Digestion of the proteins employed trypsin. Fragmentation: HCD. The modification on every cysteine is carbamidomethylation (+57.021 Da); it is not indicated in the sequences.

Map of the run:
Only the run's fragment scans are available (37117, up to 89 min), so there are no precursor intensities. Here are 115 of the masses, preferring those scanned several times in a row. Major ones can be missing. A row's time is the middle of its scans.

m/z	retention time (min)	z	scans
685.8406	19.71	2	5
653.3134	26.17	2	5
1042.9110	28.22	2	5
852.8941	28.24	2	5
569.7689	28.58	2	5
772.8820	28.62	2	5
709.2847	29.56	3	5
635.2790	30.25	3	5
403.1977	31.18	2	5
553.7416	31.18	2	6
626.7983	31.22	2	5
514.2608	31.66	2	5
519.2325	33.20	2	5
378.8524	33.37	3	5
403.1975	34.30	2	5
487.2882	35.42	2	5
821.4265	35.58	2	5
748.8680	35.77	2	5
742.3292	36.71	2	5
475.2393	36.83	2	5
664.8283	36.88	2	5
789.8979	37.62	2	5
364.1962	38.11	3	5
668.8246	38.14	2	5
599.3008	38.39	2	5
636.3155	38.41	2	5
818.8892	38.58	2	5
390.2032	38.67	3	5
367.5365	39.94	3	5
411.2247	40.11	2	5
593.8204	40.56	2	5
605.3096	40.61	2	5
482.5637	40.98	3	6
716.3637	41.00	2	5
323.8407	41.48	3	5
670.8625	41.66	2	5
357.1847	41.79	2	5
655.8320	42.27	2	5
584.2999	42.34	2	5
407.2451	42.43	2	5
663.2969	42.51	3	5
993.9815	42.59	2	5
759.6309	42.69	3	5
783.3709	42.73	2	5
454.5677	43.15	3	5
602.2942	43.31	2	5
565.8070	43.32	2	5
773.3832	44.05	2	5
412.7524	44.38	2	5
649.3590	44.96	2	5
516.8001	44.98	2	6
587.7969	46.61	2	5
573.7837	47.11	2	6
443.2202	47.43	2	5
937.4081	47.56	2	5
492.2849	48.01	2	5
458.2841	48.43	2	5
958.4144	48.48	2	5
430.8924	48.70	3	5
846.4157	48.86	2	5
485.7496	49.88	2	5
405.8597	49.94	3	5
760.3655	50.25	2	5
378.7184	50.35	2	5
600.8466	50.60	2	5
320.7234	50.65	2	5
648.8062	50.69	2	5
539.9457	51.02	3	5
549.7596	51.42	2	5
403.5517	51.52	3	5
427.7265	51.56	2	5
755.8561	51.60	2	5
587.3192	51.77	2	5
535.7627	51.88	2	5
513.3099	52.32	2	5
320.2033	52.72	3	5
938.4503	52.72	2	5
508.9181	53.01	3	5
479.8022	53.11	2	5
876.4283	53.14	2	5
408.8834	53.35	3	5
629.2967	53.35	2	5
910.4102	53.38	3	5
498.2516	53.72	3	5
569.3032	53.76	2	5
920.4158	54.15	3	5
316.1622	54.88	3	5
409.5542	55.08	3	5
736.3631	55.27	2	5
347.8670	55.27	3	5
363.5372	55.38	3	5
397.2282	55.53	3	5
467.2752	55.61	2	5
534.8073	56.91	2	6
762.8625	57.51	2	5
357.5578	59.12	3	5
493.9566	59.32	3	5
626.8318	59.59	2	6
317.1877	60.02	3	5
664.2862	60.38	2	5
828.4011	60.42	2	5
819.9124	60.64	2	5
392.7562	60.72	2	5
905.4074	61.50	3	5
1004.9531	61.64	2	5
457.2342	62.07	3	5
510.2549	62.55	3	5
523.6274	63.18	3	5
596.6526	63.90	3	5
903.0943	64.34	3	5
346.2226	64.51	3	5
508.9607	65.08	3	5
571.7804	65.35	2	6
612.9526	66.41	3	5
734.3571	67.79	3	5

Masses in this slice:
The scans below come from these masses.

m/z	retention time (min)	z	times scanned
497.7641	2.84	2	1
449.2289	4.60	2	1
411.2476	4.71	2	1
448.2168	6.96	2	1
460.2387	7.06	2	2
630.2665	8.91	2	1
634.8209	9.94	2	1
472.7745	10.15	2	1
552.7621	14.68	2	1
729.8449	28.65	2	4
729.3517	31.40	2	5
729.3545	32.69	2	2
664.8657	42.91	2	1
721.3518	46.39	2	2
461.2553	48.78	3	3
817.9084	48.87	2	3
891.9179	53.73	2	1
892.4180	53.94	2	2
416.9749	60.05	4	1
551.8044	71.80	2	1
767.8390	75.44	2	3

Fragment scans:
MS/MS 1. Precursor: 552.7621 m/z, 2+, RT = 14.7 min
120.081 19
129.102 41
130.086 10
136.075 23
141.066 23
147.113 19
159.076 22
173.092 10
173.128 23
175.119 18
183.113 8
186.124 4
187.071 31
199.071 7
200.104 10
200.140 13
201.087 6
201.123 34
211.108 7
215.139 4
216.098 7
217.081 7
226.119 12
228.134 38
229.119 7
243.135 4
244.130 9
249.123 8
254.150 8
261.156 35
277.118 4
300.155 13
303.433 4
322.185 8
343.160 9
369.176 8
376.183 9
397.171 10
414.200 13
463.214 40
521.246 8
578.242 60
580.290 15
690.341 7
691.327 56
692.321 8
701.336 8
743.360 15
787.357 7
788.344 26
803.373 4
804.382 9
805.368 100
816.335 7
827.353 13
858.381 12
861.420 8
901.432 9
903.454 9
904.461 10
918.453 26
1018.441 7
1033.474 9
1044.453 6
Interpreted peaks: y1 +K 147.11, y2 +N 261.16, y3 +D 376.18, y4 +S 463.21, y5 +D 578.24, y6 +L 691.33, y7 +N 805.37, y8 +I 918.45, y9 +D 1033.47, b2 +AD 187.07, b3 +I 300.16, b4 +N 414.20, y1-H2O 129.10, y1-NH3 130.09, y2-NH3 244.13, y7-H2O 787.36, y7-NH3 788.34, y8-NH3 901.43, b4-NH3 397.17, a2 159.08, internal IN-CO 200.14, internal DI-CO 201.12, internal IN 228.13, internal DI 229.12, internal DIN 343.16
Proposed peptides: {"ADINLDSDNK": 0.99}

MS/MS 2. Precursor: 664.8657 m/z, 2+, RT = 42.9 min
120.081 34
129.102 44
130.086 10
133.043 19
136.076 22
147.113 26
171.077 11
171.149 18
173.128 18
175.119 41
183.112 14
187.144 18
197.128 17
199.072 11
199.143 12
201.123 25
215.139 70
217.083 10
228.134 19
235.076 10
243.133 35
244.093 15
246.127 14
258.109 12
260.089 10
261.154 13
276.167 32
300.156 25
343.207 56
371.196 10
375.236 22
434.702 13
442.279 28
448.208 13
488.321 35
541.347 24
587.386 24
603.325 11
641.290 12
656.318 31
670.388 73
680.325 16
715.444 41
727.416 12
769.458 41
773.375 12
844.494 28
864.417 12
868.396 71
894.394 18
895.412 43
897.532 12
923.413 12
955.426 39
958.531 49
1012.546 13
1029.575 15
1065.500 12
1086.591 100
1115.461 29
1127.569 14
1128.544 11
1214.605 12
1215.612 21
Interpreted peaks: y1 +R 175.12, y2 +T 276.17, y3 +V 375.24, y4 +L 488.32, y5 +V 587.39, y6 +Q 715.44, y7 +E 844.49, y8 +N 958.53, y9 +A 1029.58, y10 +G 1086.59, y11 +E 1215.61, b2 +LE 243.13, b3 +G 300.16, b4 +A 371.20, y9-NH3 1012.55, a2 215.14, internal EGA 258.11
Proposed peptides: {"LEGANEQVLVTR": 0.99}
Another precursor seems to contribute: LTCSPDFGYGGR [z=2] - y6 656.32, y8 868.40, y9 955.43, y10 1115.46

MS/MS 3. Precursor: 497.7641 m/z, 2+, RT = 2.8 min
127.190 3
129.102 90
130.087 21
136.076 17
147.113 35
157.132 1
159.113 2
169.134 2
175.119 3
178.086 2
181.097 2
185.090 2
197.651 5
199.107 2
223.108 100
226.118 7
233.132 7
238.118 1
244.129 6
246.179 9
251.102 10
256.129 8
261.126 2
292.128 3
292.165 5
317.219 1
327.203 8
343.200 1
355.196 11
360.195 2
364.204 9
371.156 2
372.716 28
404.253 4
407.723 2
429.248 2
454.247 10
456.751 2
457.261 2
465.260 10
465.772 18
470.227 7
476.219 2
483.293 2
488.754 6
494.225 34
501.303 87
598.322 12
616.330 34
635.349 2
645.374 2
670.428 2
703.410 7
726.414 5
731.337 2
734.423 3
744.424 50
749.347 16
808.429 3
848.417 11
Interpreted peaks: y1 +K 147.11, y2 +V 246.18, y3 +A 317.22, y4 +S 404.25, y5 +P 501.30, y6 +D 616.33, y7 +K 744.42, y7^2 372.72, y8^2 +Y 454.25, b2 +SY 251.10, b4 +KD 494.23, b7 +PSA 749.35, b8 +V 848.42, y1-H2O 129.10, y1-NH3 130.09, y5-H2O 483.29, y6-H2O 598.32, y7-H2O 726.41, y7-NH3^2 364.20, b4-H2O 476.22, b7-H2O 731.34, a2 223.11, precursor-H2O^2 488.75, internal PS 185.09, internal PSA-H2O 238.12, internal KD 244.13, internal PSA 256.13, internal YK 292.17, internal PSAV 355.20, internal DPSA 371.16, Y immonium 136.08
Proposed peptides: {"SYKDPSAVK": 0.99}

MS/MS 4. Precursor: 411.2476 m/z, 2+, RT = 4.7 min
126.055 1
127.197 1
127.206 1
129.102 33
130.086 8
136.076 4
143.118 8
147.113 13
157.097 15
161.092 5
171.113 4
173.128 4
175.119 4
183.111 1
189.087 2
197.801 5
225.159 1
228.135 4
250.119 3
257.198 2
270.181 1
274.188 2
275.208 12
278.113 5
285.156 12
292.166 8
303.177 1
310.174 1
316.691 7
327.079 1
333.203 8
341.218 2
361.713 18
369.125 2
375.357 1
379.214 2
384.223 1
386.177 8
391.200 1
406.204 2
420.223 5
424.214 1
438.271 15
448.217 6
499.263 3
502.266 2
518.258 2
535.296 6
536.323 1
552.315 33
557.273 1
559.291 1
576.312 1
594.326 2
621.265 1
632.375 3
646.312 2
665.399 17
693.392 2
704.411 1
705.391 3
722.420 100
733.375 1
Interpreted peaks: y1 +K 147.11, y2 +K 275.21, y3 +Y 438.27, y4 +N 552.32, y5 +I 665.40, y5^2 333.20, y6 +G 722.42, y6^2 361.71, b2 +VG 157.10, b3 +I 270.18, b4 +N 384.22, y1-NH3 130.09, y2-H2O 257.20, y6-NH3 705.39, a2 129.10, internal GI-CO 143.12, internal GI 171.11, internal IN 228.14, internal NY-CO 250.12, internal NY 278.11, internal GIN 285.16, internal YK 292.17, internal INY 391.20, internal GINY 448.22, Y immonium 136.08
Proposed peptides: {"VGINYKK": 0.99}

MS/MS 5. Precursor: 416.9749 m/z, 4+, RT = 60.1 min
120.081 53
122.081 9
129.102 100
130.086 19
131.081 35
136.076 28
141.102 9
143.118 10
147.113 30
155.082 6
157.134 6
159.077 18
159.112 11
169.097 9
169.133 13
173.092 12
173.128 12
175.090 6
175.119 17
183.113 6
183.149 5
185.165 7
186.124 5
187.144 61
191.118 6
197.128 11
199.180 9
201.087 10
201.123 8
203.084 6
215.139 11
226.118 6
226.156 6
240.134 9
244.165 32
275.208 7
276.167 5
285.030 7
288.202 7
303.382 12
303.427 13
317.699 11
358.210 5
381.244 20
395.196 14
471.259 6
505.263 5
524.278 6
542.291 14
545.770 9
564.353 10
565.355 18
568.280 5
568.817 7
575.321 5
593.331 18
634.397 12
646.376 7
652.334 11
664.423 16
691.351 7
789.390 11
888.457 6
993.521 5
Interpreted peaks: y1 +K 147.11, y2 +K 275.21, y5 +PYV 634.40, y5^2 317.70, y8 +TEE 993.52, b2 +TI 215.14, y1-H2O 129.10, y1-NH3 130.09, b2-H2O 197.13, a2 187.14, Y immonium 136.08
Proposed peptides: {"TIAEEKTEEPYVKK": 0.90}
Another precursor seems to contribute: SAAMVHFADTAK [z=3] - b2 159.08, y5 505.26, y6 652.33, y7 789.39, y8 888.46

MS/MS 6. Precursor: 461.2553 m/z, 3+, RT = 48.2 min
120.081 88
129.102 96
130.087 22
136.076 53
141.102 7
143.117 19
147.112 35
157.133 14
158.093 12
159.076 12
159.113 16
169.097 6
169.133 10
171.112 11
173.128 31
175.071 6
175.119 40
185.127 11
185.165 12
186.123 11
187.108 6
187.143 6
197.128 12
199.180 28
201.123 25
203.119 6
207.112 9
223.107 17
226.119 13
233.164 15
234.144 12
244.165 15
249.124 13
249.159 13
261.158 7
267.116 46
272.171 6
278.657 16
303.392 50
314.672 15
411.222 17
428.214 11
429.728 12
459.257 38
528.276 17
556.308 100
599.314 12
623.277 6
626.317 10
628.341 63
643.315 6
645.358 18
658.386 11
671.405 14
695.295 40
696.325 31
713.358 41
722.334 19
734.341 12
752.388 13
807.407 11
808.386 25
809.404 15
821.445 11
Interpreted peaks: y1 +K 147.11, y2 +S 234.14, y4 +PQ 459.26, y5 +P 556.31, y5^2 278.66, b2 +KG 186.12, b5 +NID 528.28, b6 +A 599.31, b7 +N 713.36, y1-H2O 129.10, y1-NH3 130.09, b2-NH3 169.10, b7-NH3 696.33, a3 272.17
Proposed peptides: {"KGNIDANIPPQSK": 0.99}

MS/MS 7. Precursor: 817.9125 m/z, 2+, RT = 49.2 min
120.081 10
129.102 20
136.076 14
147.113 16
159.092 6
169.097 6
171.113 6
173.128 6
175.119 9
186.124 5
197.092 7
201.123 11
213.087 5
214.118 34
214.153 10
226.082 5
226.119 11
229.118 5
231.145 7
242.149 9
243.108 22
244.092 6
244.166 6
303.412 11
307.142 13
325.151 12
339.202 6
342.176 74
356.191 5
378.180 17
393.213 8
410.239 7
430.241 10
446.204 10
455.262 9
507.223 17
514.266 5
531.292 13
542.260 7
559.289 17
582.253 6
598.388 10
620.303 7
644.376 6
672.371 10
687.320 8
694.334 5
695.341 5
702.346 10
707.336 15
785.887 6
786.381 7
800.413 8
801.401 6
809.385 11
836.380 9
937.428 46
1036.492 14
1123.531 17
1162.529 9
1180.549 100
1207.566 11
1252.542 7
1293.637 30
Interpreted peaks: y1 +K 147.11, y2 +C 307.14, y3 +A 378.18, y4 +E 507.22, y5 +I 620.30, y6 +S 707.34, y7 +E 836.38, y8 +T 937.43, y9 +V 1036.49, y10 +S 1123.53, y11 +G 1180.55, y12 +I 1293.64, b2 +VN 214.12, b3 +Q 342.18, b4 +I 455.26, y1-H2O 129.10, y11-H2O 1162.53, y13-H2O^2 702.35, b2-NH3 197.09, b3-NH3 325.15, a2 186.12, precursor-NH3^2 809.39, internal IG 171.11, internal VT-CO 173.13, internal VT 201.12, internal QI-CO 214.15, internal QI 242.15, internal NQ 243.11, internal NQI 356.19
Proposed peptides: {"VNQIGSVTESIEACK": 0.90}

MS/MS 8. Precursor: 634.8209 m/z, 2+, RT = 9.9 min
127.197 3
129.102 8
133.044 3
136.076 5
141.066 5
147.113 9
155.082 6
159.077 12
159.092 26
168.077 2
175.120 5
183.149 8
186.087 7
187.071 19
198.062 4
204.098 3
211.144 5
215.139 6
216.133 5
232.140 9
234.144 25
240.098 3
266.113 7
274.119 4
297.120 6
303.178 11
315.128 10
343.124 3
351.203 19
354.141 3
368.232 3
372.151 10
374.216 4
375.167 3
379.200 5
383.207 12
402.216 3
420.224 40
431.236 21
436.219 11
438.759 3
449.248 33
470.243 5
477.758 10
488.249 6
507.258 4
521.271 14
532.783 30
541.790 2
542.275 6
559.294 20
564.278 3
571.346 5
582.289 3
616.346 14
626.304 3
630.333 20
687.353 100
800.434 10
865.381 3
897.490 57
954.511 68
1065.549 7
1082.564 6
Interpreted peaks: y1 +R 175.12, y2 +G 232.14, y3 +A 303.18, y4 +A 374.22, y5 +G 431.24, y6 +Q 559.29, y7 +A 630.33, y8 +G 687.35, y9 +I 800.43, y10 +P 897.49, y10^2 449.25, y11 +G 954.51, y11^2 477.76, y12 +Q 1082.56, y12^2 541.79, b2 +GE 187.07, b3 +Q 315.13, b4 +G 372.15, b6 +PI 582.29, y6-NH3 542.28, y12-NH3 1065.55, b3-H2O 297.12, b4-H2O 354.14, b6-H2O 564.28, a2 159.08, precursor-NH3^2 626.30, internal GP 155.08, internal PI-CO 183.15, internal QG 186.09, internal PI 211.14
Proposed peptides: {"GEQGPIGAQGAAGR": 0.99}

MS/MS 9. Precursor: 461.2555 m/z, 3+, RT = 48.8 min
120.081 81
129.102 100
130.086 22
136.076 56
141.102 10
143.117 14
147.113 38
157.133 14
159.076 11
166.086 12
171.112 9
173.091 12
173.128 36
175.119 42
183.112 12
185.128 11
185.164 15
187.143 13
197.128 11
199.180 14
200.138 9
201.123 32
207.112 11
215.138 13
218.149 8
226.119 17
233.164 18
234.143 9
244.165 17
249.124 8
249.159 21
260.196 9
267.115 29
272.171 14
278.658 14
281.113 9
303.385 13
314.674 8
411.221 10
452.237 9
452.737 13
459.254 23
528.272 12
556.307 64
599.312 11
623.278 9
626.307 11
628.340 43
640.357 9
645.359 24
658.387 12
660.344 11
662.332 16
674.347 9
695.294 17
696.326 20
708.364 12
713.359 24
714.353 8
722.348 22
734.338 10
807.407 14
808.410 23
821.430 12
The same precursor as scan 6. Recurring here: scan 6's b5, b6, b7, y1, y2, y4, y5 and y5^2.
Interpreted peaks: y1 +K 147.11, y2 +S 234.14, y4 +PQ 459.25, y5 +P 556.31, y5^2 278.66, b5 528.27, b6 +A 599.31, b7 +N 713.36, y1-H2O 129.10, y1-NH3 130.09, y3-NH3^2 173.09, b7-NH3 696.33, a3 272.17
Proposed peptides: {"KGNIDANIPPQSK": 0.99}

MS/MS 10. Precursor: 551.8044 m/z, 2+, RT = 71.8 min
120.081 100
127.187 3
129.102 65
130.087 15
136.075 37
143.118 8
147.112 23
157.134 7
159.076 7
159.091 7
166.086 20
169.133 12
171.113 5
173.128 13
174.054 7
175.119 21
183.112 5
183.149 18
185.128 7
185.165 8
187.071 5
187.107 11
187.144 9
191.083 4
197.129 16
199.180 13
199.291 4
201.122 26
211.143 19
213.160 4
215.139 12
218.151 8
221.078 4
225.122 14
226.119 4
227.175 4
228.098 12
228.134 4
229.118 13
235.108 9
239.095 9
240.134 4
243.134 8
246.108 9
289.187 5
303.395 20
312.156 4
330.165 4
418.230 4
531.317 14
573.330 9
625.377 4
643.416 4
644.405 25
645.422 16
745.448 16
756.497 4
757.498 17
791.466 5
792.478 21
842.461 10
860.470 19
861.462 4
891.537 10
Interpreted peaks: y1 +K 147.11, y2 +A 218.15, y3 +A 289.19, y4 +E 418.23, y5 +L 531.32, y6 +L 644.41, y7 +T 745.45, y8 +D 860.47, b2 +(+42.01)-SL 243.13, y1-H2O 129.10, y1-NH3 130.09, y2-NH3 201.12, y8-H2O 842.46, b2-H2O 225.12, a2 215.14, a3 330.17
Proposed peptides: {"(+42.01)-SLDTLLEAAK": 0.99}

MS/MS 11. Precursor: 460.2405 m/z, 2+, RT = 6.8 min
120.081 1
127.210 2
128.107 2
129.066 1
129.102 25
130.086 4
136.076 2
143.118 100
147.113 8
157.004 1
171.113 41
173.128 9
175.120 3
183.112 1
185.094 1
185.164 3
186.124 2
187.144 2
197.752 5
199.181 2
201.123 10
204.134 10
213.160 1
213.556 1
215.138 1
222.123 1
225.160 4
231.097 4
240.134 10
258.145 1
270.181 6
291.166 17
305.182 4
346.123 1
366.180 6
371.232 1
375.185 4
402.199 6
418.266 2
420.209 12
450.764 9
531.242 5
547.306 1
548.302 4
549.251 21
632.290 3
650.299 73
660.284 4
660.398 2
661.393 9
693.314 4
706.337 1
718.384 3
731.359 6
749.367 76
Interpreted peaks: y1 +K 147.11, y2 +G 204.13, y3 +S 291.17, y4 +E 420.21, y5 +E 549.25, y6 +T 650.30, y7 +V 749.37, y7^2 375.19, b2 +GI 171.11, b3 +V 270.18, b4 +T 371.23, y1-H2O 129.10, y1-NH3 130.09, y2-H2O 186.12, y4-H2O 402.20, y5-H2O 531.24, y6-H2O 632.29, y7-H2O 731.36, y7-H2O^2 366.18, a2 143.12, internal VT-CO 173.13, internal VT-H2O 183.11, internal IV-CO 185.16, internal VT 201.12, internal IV 213.16, internal TE 231.10, internal EES 346.12
Proposed peptides: {"GIVTEESGK": 0.99}

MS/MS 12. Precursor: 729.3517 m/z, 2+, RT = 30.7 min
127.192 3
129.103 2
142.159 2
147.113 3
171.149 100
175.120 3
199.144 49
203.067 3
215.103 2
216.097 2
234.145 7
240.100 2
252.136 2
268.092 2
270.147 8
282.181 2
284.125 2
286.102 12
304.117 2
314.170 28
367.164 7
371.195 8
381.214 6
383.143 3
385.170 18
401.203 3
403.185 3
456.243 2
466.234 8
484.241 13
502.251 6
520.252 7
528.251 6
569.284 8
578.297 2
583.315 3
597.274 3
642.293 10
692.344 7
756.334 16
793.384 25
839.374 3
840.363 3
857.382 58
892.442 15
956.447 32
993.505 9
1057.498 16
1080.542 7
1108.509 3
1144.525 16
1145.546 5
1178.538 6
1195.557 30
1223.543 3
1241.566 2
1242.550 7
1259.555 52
Interpreted peaks: y1 +K 147.11, y2 +S 234.15, y3 +F 381.21, y4 +M(+15.99) 528.25, y5 +N 642.29, y6 +N 756.33, y7 +T 857.38, y8 +V 956.45, y9 +T 1057.50, y10 +S 1144.53, y11 +D 1259.56, b2 +VV 199.14, b3 +D 314.17, b4 +S 401.20, b5 +T 502.25, y1-H2O 129.10, y5-CH4SO 578.30, y7-CH4SO 793.38, y7-H2O 839.37, y7-NH3 840.36, y9-CH4SO 993.51, y9-H2O^2 520.25, y11-CH4SO 1195.56, b5-H2O 484.24, b6-H2O 583.32, a2 171.15, internal DS 203.07, internal VD 215.10, internal TN 216.10, internal VDST 403.19
Proposed peptides: {"VVDSTVTNNM(+15.99)FSK": 0.99}

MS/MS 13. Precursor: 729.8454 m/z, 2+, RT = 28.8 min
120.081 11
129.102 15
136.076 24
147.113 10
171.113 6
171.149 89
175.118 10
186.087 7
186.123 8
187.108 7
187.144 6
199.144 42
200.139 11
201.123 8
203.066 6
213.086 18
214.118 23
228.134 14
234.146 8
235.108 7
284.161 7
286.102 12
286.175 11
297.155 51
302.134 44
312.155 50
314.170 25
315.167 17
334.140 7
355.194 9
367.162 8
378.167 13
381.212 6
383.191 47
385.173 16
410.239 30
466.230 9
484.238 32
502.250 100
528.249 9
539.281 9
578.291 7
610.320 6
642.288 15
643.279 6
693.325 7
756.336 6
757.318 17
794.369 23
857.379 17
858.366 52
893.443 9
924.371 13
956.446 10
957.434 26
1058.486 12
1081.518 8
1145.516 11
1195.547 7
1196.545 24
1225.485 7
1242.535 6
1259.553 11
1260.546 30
Relative to scan 12, the neutral mass is about 0.99 Da heavier. The peaks in common include that scan's b2, b3, b5, y1, y2, y3, y4 and y5. Moved by the same mass: scan 12's y6 to 757.32, y7 to 858.37, y8 to 957.43, y9 to 1058.49, y10 to 1145.52.
Interpreted peaks: y1 +K 147.11, y2 +S 234.15, y3 +F 381.21, y4 +M(+15.99) 528.25, y5 +N 642.29, y6 +N(+0.98) 757.32, y7 +T 858.37, y8 +V 957.43, y9 +T 1058.49, y10 +S 1145.52, y11 +D 1260.55, b2 +VV 199.14, b3 +D 314.17, b5 +ST 502.25, y1-H2O 129.10, y5-CH4SO 578.29, y6-CH4SO 693.33, y7-CH4SO 794.37, y8-CH4SO 893.44, y10-CH4SO 1081.52, y11-CH4SO 1196.55, y11-H2O 1242.54, b4-H2O 383.19, b5-H2O 484.24, a2 171.15, a3 286.18, internal TV 201.12, internal DS 203.07, internal FS 235.11, internal VDS 302.13, F immonium 120.08
Proposed peptides: {"VVDSTVTN(+0.98)NM(+15.99)FSK": 0.60, "VVDSTVTNN(+0.98)M(+15.99)FSK": 0.35}
Localization is not certain.

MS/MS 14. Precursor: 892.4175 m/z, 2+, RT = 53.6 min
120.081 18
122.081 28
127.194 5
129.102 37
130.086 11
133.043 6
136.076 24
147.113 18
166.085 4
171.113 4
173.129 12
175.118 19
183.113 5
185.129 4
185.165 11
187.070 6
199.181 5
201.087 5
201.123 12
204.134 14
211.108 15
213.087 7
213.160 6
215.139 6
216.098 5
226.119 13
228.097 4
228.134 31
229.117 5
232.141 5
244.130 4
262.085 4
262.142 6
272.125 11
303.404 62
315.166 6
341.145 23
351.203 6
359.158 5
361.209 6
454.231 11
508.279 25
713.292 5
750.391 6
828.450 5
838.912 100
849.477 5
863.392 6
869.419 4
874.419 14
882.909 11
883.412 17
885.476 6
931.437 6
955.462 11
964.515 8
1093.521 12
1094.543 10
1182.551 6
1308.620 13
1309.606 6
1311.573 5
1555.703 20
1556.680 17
Interpreted peaks: y1 +K 147.11, y2 +D 262.14, y3 +V 361.21, y4 +F 508.28, y6 +EI 750.39, y7 +V 849.48, y8 +D 964.52, y9 +E 1093.52, y11 +SQ 1308.62, y13 +SC 1555.70, b2 +VQ 228.13, b3 +S 315.17, y1-H2O 129.10, y1-NH3 130.09, y2-H2O 244.13, b2-NH3 211.11, precursor-H2O^2 882.91, precursor-NH3^2 883.41, F immonium 120.08, C(cam) immonium 133.04
Proposed peptides: {"VQSCSQEDVEIFVDK picked at isotope +1": 0.99}

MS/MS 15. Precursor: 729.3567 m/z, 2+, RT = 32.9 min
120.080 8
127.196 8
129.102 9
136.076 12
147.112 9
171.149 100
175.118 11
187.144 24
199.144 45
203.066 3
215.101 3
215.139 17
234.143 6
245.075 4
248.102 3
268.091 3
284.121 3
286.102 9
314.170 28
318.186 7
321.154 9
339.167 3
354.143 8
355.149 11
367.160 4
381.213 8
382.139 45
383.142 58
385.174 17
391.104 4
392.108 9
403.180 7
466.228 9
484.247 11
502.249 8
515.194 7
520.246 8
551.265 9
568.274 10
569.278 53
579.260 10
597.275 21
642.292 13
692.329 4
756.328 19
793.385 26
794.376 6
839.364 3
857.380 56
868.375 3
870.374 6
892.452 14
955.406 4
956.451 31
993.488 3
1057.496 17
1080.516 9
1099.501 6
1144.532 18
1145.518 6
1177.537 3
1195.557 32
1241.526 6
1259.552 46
The same precursor as scan 12, but 2 min later. The peaks in common include that scan's y3, y5, y6, y7, y8, y9, y10 and y11.
Interpreted peaks: y1 +K 147.11, y2 +S 234.14, y3 +F 381.21, y5 +NM(+15.99) 642.29, y6 +N 756.33, y7 +T 857.38, y8 +V 956.45, y9 +T 1057.50, y10 +S 1144.53, y11 +D 1259.55, b2 +VV 199.14, b3 +D 314.17, b5 +ST 502.25, y1-H2O 129.10, y6-CH4SO 692.33, y7-CH4SO 793.39, y7-H2O 839.36, y8-CH4SO 892.45, y9-H2O^2 520.25, y11-CH4SO 1195.56, y11-H2O 1241.53, b5-H2O 484.25, a2 171.15, internal DS 203.07, internal VD 215.10, internal VDST 403.18, F immonium 120.08
Proposed peptides: {"VVDSTVTNNM(+15.99)FSK": 0.90}

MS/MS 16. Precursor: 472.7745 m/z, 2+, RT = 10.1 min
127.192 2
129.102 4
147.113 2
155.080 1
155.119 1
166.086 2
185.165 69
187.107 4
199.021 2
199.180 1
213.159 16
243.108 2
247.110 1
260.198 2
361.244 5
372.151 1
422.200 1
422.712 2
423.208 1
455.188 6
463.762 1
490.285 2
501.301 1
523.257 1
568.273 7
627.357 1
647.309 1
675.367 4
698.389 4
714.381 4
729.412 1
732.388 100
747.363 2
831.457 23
Interpreted peaks: y1 +K 147.11, y2 +I 260.20, y3 +T 361.24, y4 +E 490.29, y6 +GQ 675.37, y7 +G 732.39, y8 +V 831.46, b2 +IV 213.16, y1-H2O 129.10, y7-H2O 714.38, a2 185.17, internal GGQ 243.11, internal GGQE 372.15
Proposed peptides: {"IVGGQETIK": 0.99}

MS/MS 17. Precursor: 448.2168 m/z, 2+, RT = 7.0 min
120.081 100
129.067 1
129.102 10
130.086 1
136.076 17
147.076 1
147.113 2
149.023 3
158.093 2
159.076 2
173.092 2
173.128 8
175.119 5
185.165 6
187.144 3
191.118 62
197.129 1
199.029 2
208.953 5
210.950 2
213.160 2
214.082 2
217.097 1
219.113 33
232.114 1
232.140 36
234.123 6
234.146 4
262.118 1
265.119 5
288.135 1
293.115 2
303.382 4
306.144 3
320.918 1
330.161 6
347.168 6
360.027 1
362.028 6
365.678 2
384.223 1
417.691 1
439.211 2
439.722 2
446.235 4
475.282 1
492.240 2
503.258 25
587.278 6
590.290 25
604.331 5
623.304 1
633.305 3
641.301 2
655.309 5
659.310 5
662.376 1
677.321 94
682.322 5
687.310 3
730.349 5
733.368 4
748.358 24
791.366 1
Interpreted peaks: y1 +R 175.12, y2 +G 232.14, y3 +D 347.17, y4 +V 446.24, y5 +G 503.26, y6 +S 590.29, y7 +S 677.32, y8 +A 748.36, b2 +FA 219.11, b3 +S 306.14, y1-NH3 158.09, y7-H2O 659.31, y7-H2O^2 330.16, y8-H2O 730.35, y8-H2O^2 365.68, b3-H2O 288.14, a2 191.12, precursor-H2O^2 439.21, internal AS 159.08, F immonium 120.08
Proposed peptides: {"FASSGVDGR": 0.99}

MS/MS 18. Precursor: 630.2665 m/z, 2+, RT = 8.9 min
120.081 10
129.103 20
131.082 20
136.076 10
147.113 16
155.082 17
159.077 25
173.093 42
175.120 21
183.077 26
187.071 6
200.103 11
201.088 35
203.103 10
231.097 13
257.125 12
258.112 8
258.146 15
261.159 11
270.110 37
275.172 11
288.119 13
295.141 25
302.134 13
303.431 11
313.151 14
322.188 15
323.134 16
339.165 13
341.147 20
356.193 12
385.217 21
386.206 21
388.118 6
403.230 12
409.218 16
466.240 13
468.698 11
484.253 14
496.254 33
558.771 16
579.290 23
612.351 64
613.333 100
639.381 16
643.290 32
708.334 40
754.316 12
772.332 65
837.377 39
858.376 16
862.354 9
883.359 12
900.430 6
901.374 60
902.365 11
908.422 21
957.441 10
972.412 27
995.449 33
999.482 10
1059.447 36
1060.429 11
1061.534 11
Interpreted peaks: y1 +R 175.12, y2 +F 322.19, y3 +S 409.22, y4 +S 496.25, y5 +M(+15.99) 643.29, y6 +E 772.33, y7 +E 901.37, y8 +A 972.41, y9 +S 1059.45, b2 +EA 201.09, b3 +S 288.12, y5-CH4SO 579.29, y6-CH4SO 708.33, y6-H2O 754.32, y7-CH4SO 837.38, y7-H2O 883.36, y9-CH4SO 995.45, b2-H2O 183.08, b3-H2O 270.11, b4-H2O 341.15, a2 173.09, F immonium 120.08
Proposed peptides: {"EASAEEM(+15.99)SSFR": 0.99}

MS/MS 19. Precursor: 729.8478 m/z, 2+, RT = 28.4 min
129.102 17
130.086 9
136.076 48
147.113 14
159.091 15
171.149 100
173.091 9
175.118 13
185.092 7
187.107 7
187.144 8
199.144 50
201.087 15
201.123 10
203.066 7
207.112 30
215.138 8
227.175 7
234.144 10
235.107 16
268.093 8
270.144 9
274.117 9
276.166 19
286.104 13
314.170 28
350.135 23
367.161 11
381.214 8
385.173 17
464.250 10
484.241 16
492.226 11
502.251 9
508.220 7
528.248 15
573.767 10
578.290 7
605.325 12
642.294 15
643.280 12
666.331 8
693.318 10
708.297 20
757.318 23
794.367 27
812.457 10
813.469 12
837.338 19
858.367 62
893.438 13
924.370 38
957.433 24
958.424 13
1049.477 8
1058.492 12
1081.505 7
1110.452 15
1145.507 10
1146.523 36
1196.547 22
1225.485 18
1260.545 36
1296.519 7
Relative to scan 15, the neutral mass is about 0.98 Da heavier. Recurring here: that scan's b2, b3, b5, y1, y2, y3 and y5. Moved by the same mass: scan 15's y6 to 757.32, y7 to 858.37, y8 to 957.43, y9 to 1058.49, y10 to 1145.51.
Interpreted peaks: y1 +K 147.11, y2 +S 234.14, y3 +F 381.21, y4 +M(+15.99) 528.25, y5 +N 642.29, y6 +N(+0.98) 757.32, y7 +T 858.37, y8 +V 957.43, y9 +T 1058.49, y10 +S 1145.51, y11 +D 1260.55, b2 +VV 199.14, b3 +D 314.17, b5 +ST 502.25, y1-H2O 129.10, y1-NH3 130.09, y4-CH4SO 464.25, y5-CH4SO 578.29, y6-CH4SO 693.32, y7-CH4SO 794.37, y8-CH4SO 893.44, y11-CH4SO 1196.55, b5-H2O 484.24, a2 171.15
Proposed peptides: {"VVDSTVTN(+0.98)NM(+15.99)FSK": 0.55, "VVDSTVTNN(+0.98)M(+15.99)FSK": 0.45}
Localization is not certain.

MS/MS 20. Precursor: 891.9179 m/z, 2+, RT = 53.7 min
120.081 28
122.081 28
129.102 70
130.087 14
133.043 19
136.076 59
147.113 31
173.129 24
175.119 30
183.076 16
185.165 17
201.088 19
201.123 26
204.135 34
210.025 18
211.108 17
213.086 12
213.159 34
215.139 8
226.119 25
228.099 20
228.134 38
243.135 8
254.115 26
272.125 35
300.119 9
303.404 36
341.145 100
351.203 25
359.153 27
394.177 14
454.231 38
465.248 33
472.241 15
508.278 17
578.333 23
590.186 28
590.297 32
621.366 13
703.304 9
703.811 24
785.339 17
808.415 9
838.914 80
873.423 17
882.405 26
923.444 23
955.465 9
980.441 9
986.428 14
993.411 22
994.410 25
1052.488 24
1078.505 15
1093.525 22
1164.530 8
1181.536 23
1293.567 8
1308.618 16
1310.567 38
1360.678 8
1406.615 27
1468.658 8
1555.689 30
Interpreted peaks: y1 +K 147.11, y4 +FVD 508.28, y5 +I 621.37, y9 1093.53, y11 +SQ 1308.62, y12 +C 1468.66, y13 +S 1555.69, b2 +VQ 228.13, y1-H2O 129.10, y1-NH3 130.09, b2-NH3 211.11, F immonium 120.08, C(cam) immonium 133.04
Proposed peptides: {"VQSCSQEDVEIFVDK": 0.90}

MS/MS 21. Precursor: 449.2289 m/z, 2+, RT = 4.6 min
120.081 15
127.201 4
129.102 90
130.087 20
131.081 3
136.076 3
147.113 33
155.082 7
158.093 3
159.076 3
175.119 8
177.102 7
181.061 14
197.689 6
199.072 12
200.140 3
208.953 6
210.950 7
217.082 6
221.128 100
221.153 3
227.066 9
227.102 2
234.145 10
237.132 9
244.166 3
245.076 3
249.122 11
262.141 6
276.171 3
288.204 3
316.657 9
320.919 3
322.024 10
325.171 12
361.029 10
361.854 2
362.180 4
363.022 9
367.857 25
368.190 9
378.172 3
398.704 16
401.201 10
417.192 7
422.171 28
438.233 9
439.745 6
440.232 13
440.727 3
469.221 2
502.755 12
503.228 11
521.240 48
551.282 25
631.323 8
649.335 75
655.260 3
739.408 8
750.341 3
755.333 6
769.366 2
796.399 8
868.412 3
Interpreted peaks: y1 +K 147.11, y2 +D 262.14, y3 +C 422.17, y4 +V 521.24, y5 +K 649.34, y5^2 325.17, y6 +F 796.40, y6^2 398.70, b2 +TF 249.12, y1-H2O 129.10, y1-NH3 130.09, y4-H2O 503.23, y5-H2O 631.32, y5-NH3^2 316.66, a2 221.13, internal FK 276.17, F immonium 120.08
Proposed peptides: {"TFKVCDK": 0.95}

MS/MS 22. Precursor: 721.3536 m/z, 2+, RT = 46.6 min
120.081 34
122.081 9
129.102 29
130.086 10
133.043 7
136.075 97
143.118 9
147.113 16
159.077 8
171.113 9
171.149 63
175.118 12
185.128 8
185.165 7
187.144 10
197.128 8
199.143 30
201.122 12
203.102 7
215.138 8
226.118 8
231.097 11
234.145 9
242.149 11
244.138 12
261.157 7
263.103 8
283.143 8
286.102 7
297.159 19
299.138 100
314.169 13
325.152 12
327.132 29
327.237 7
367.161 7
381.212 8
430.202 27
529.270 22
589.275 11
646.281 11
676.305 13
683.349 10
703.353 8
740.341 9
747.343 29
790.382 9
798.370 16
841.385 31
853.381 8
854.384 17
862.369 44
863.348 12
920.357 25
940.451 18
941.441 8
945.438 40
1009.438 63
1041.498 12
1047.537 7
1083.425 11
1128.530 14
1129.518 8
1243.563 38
Relative to scan 12, the neutral mass is about 16.00 Da lighter. Shared peaks include that scan's b2, b3, y1, y2 and y3. Shifted by that mass: that scan's y6 to 740.34, y7 to 841.39, y8 to 940.45, y9 to 1041.50, y10 to 1128.53.
Interpreted peaks: y1 +K 147.11, y2 +S 234.15, y3 +F 381.21, y6 +NNM 740.34, y7 +T 841.39, y8 +V 940.45, y9 +T 1041.50, y10 +S 1128.53, y11 +D 1243.56, b2 +VV 199.14, b3 +D 314.17, y1-H2O 129.10, y1-NH3 130.09, a2 171.15, F immonium 120.08
Proposed peptides: {"VVDSTVTNNMFSK": 0.99}

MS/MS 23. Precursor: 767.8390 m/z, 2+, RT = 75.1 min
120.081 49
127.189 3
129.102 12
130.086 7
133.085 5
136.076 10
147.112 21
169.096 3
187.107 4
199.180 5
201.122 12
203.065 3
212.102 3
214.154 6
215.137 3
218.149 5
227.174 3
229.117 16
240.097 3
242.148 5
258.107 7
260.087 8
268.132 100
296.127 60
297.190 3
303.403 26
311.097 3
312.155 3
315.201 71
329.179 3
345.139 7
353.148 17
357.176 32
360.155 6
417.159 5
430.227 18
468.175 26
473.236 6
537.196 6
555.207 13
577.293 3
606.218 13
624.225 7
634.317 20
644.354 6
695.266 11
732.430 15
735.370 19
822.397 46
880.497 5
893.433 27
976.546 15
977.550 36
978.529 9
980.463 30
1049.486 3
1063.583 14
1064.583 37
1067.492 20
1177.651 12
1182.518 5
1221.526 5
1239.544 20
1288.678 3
Interpreted peaks: none
Proposed peptides: not identified

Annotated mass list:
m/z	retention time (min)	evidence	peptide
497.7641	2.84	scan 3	SYKDPSAVK
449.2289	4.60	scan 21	TFKVCDK
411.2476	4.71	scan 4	VGINYKK
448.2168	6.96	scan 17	FASSGVDGR
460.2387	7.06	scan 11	GIVTEESGK
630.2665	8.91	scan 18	EASAEEM(+15.99)SSFR
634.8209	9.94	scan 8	GEQGPIGAQGAAGR
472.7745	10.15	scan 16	IVGGQETIK
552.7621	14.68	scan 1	ADINLDSDNK
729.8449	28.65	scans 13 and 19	VVDSTVTN(+0.98)NM(+15.99)FSK (site uncertain)
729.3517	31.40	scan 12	VVDSTVTNNM(+15.99)FSK
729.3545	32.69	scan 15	VVDSTVTNNM(+15.99)FSK
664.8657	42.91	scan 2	LEGANEQVLVTR
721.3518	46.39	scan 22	VVDSTVTNNMFSK
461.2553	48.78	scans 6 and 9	KGNIDANIPPQSK
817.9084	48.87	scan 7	VNQIGSVTESIEACK
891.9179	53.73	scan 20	VQSCSQEDVEIFVDK
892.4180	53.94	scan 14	VQSCSQEDVEIFVDK picked at isotope +1
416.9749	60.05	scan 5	TIAEEKTEEPYVKK
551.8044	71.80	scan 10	(+42.01)-SLDTLLEAAK
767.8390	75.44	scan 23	unassigned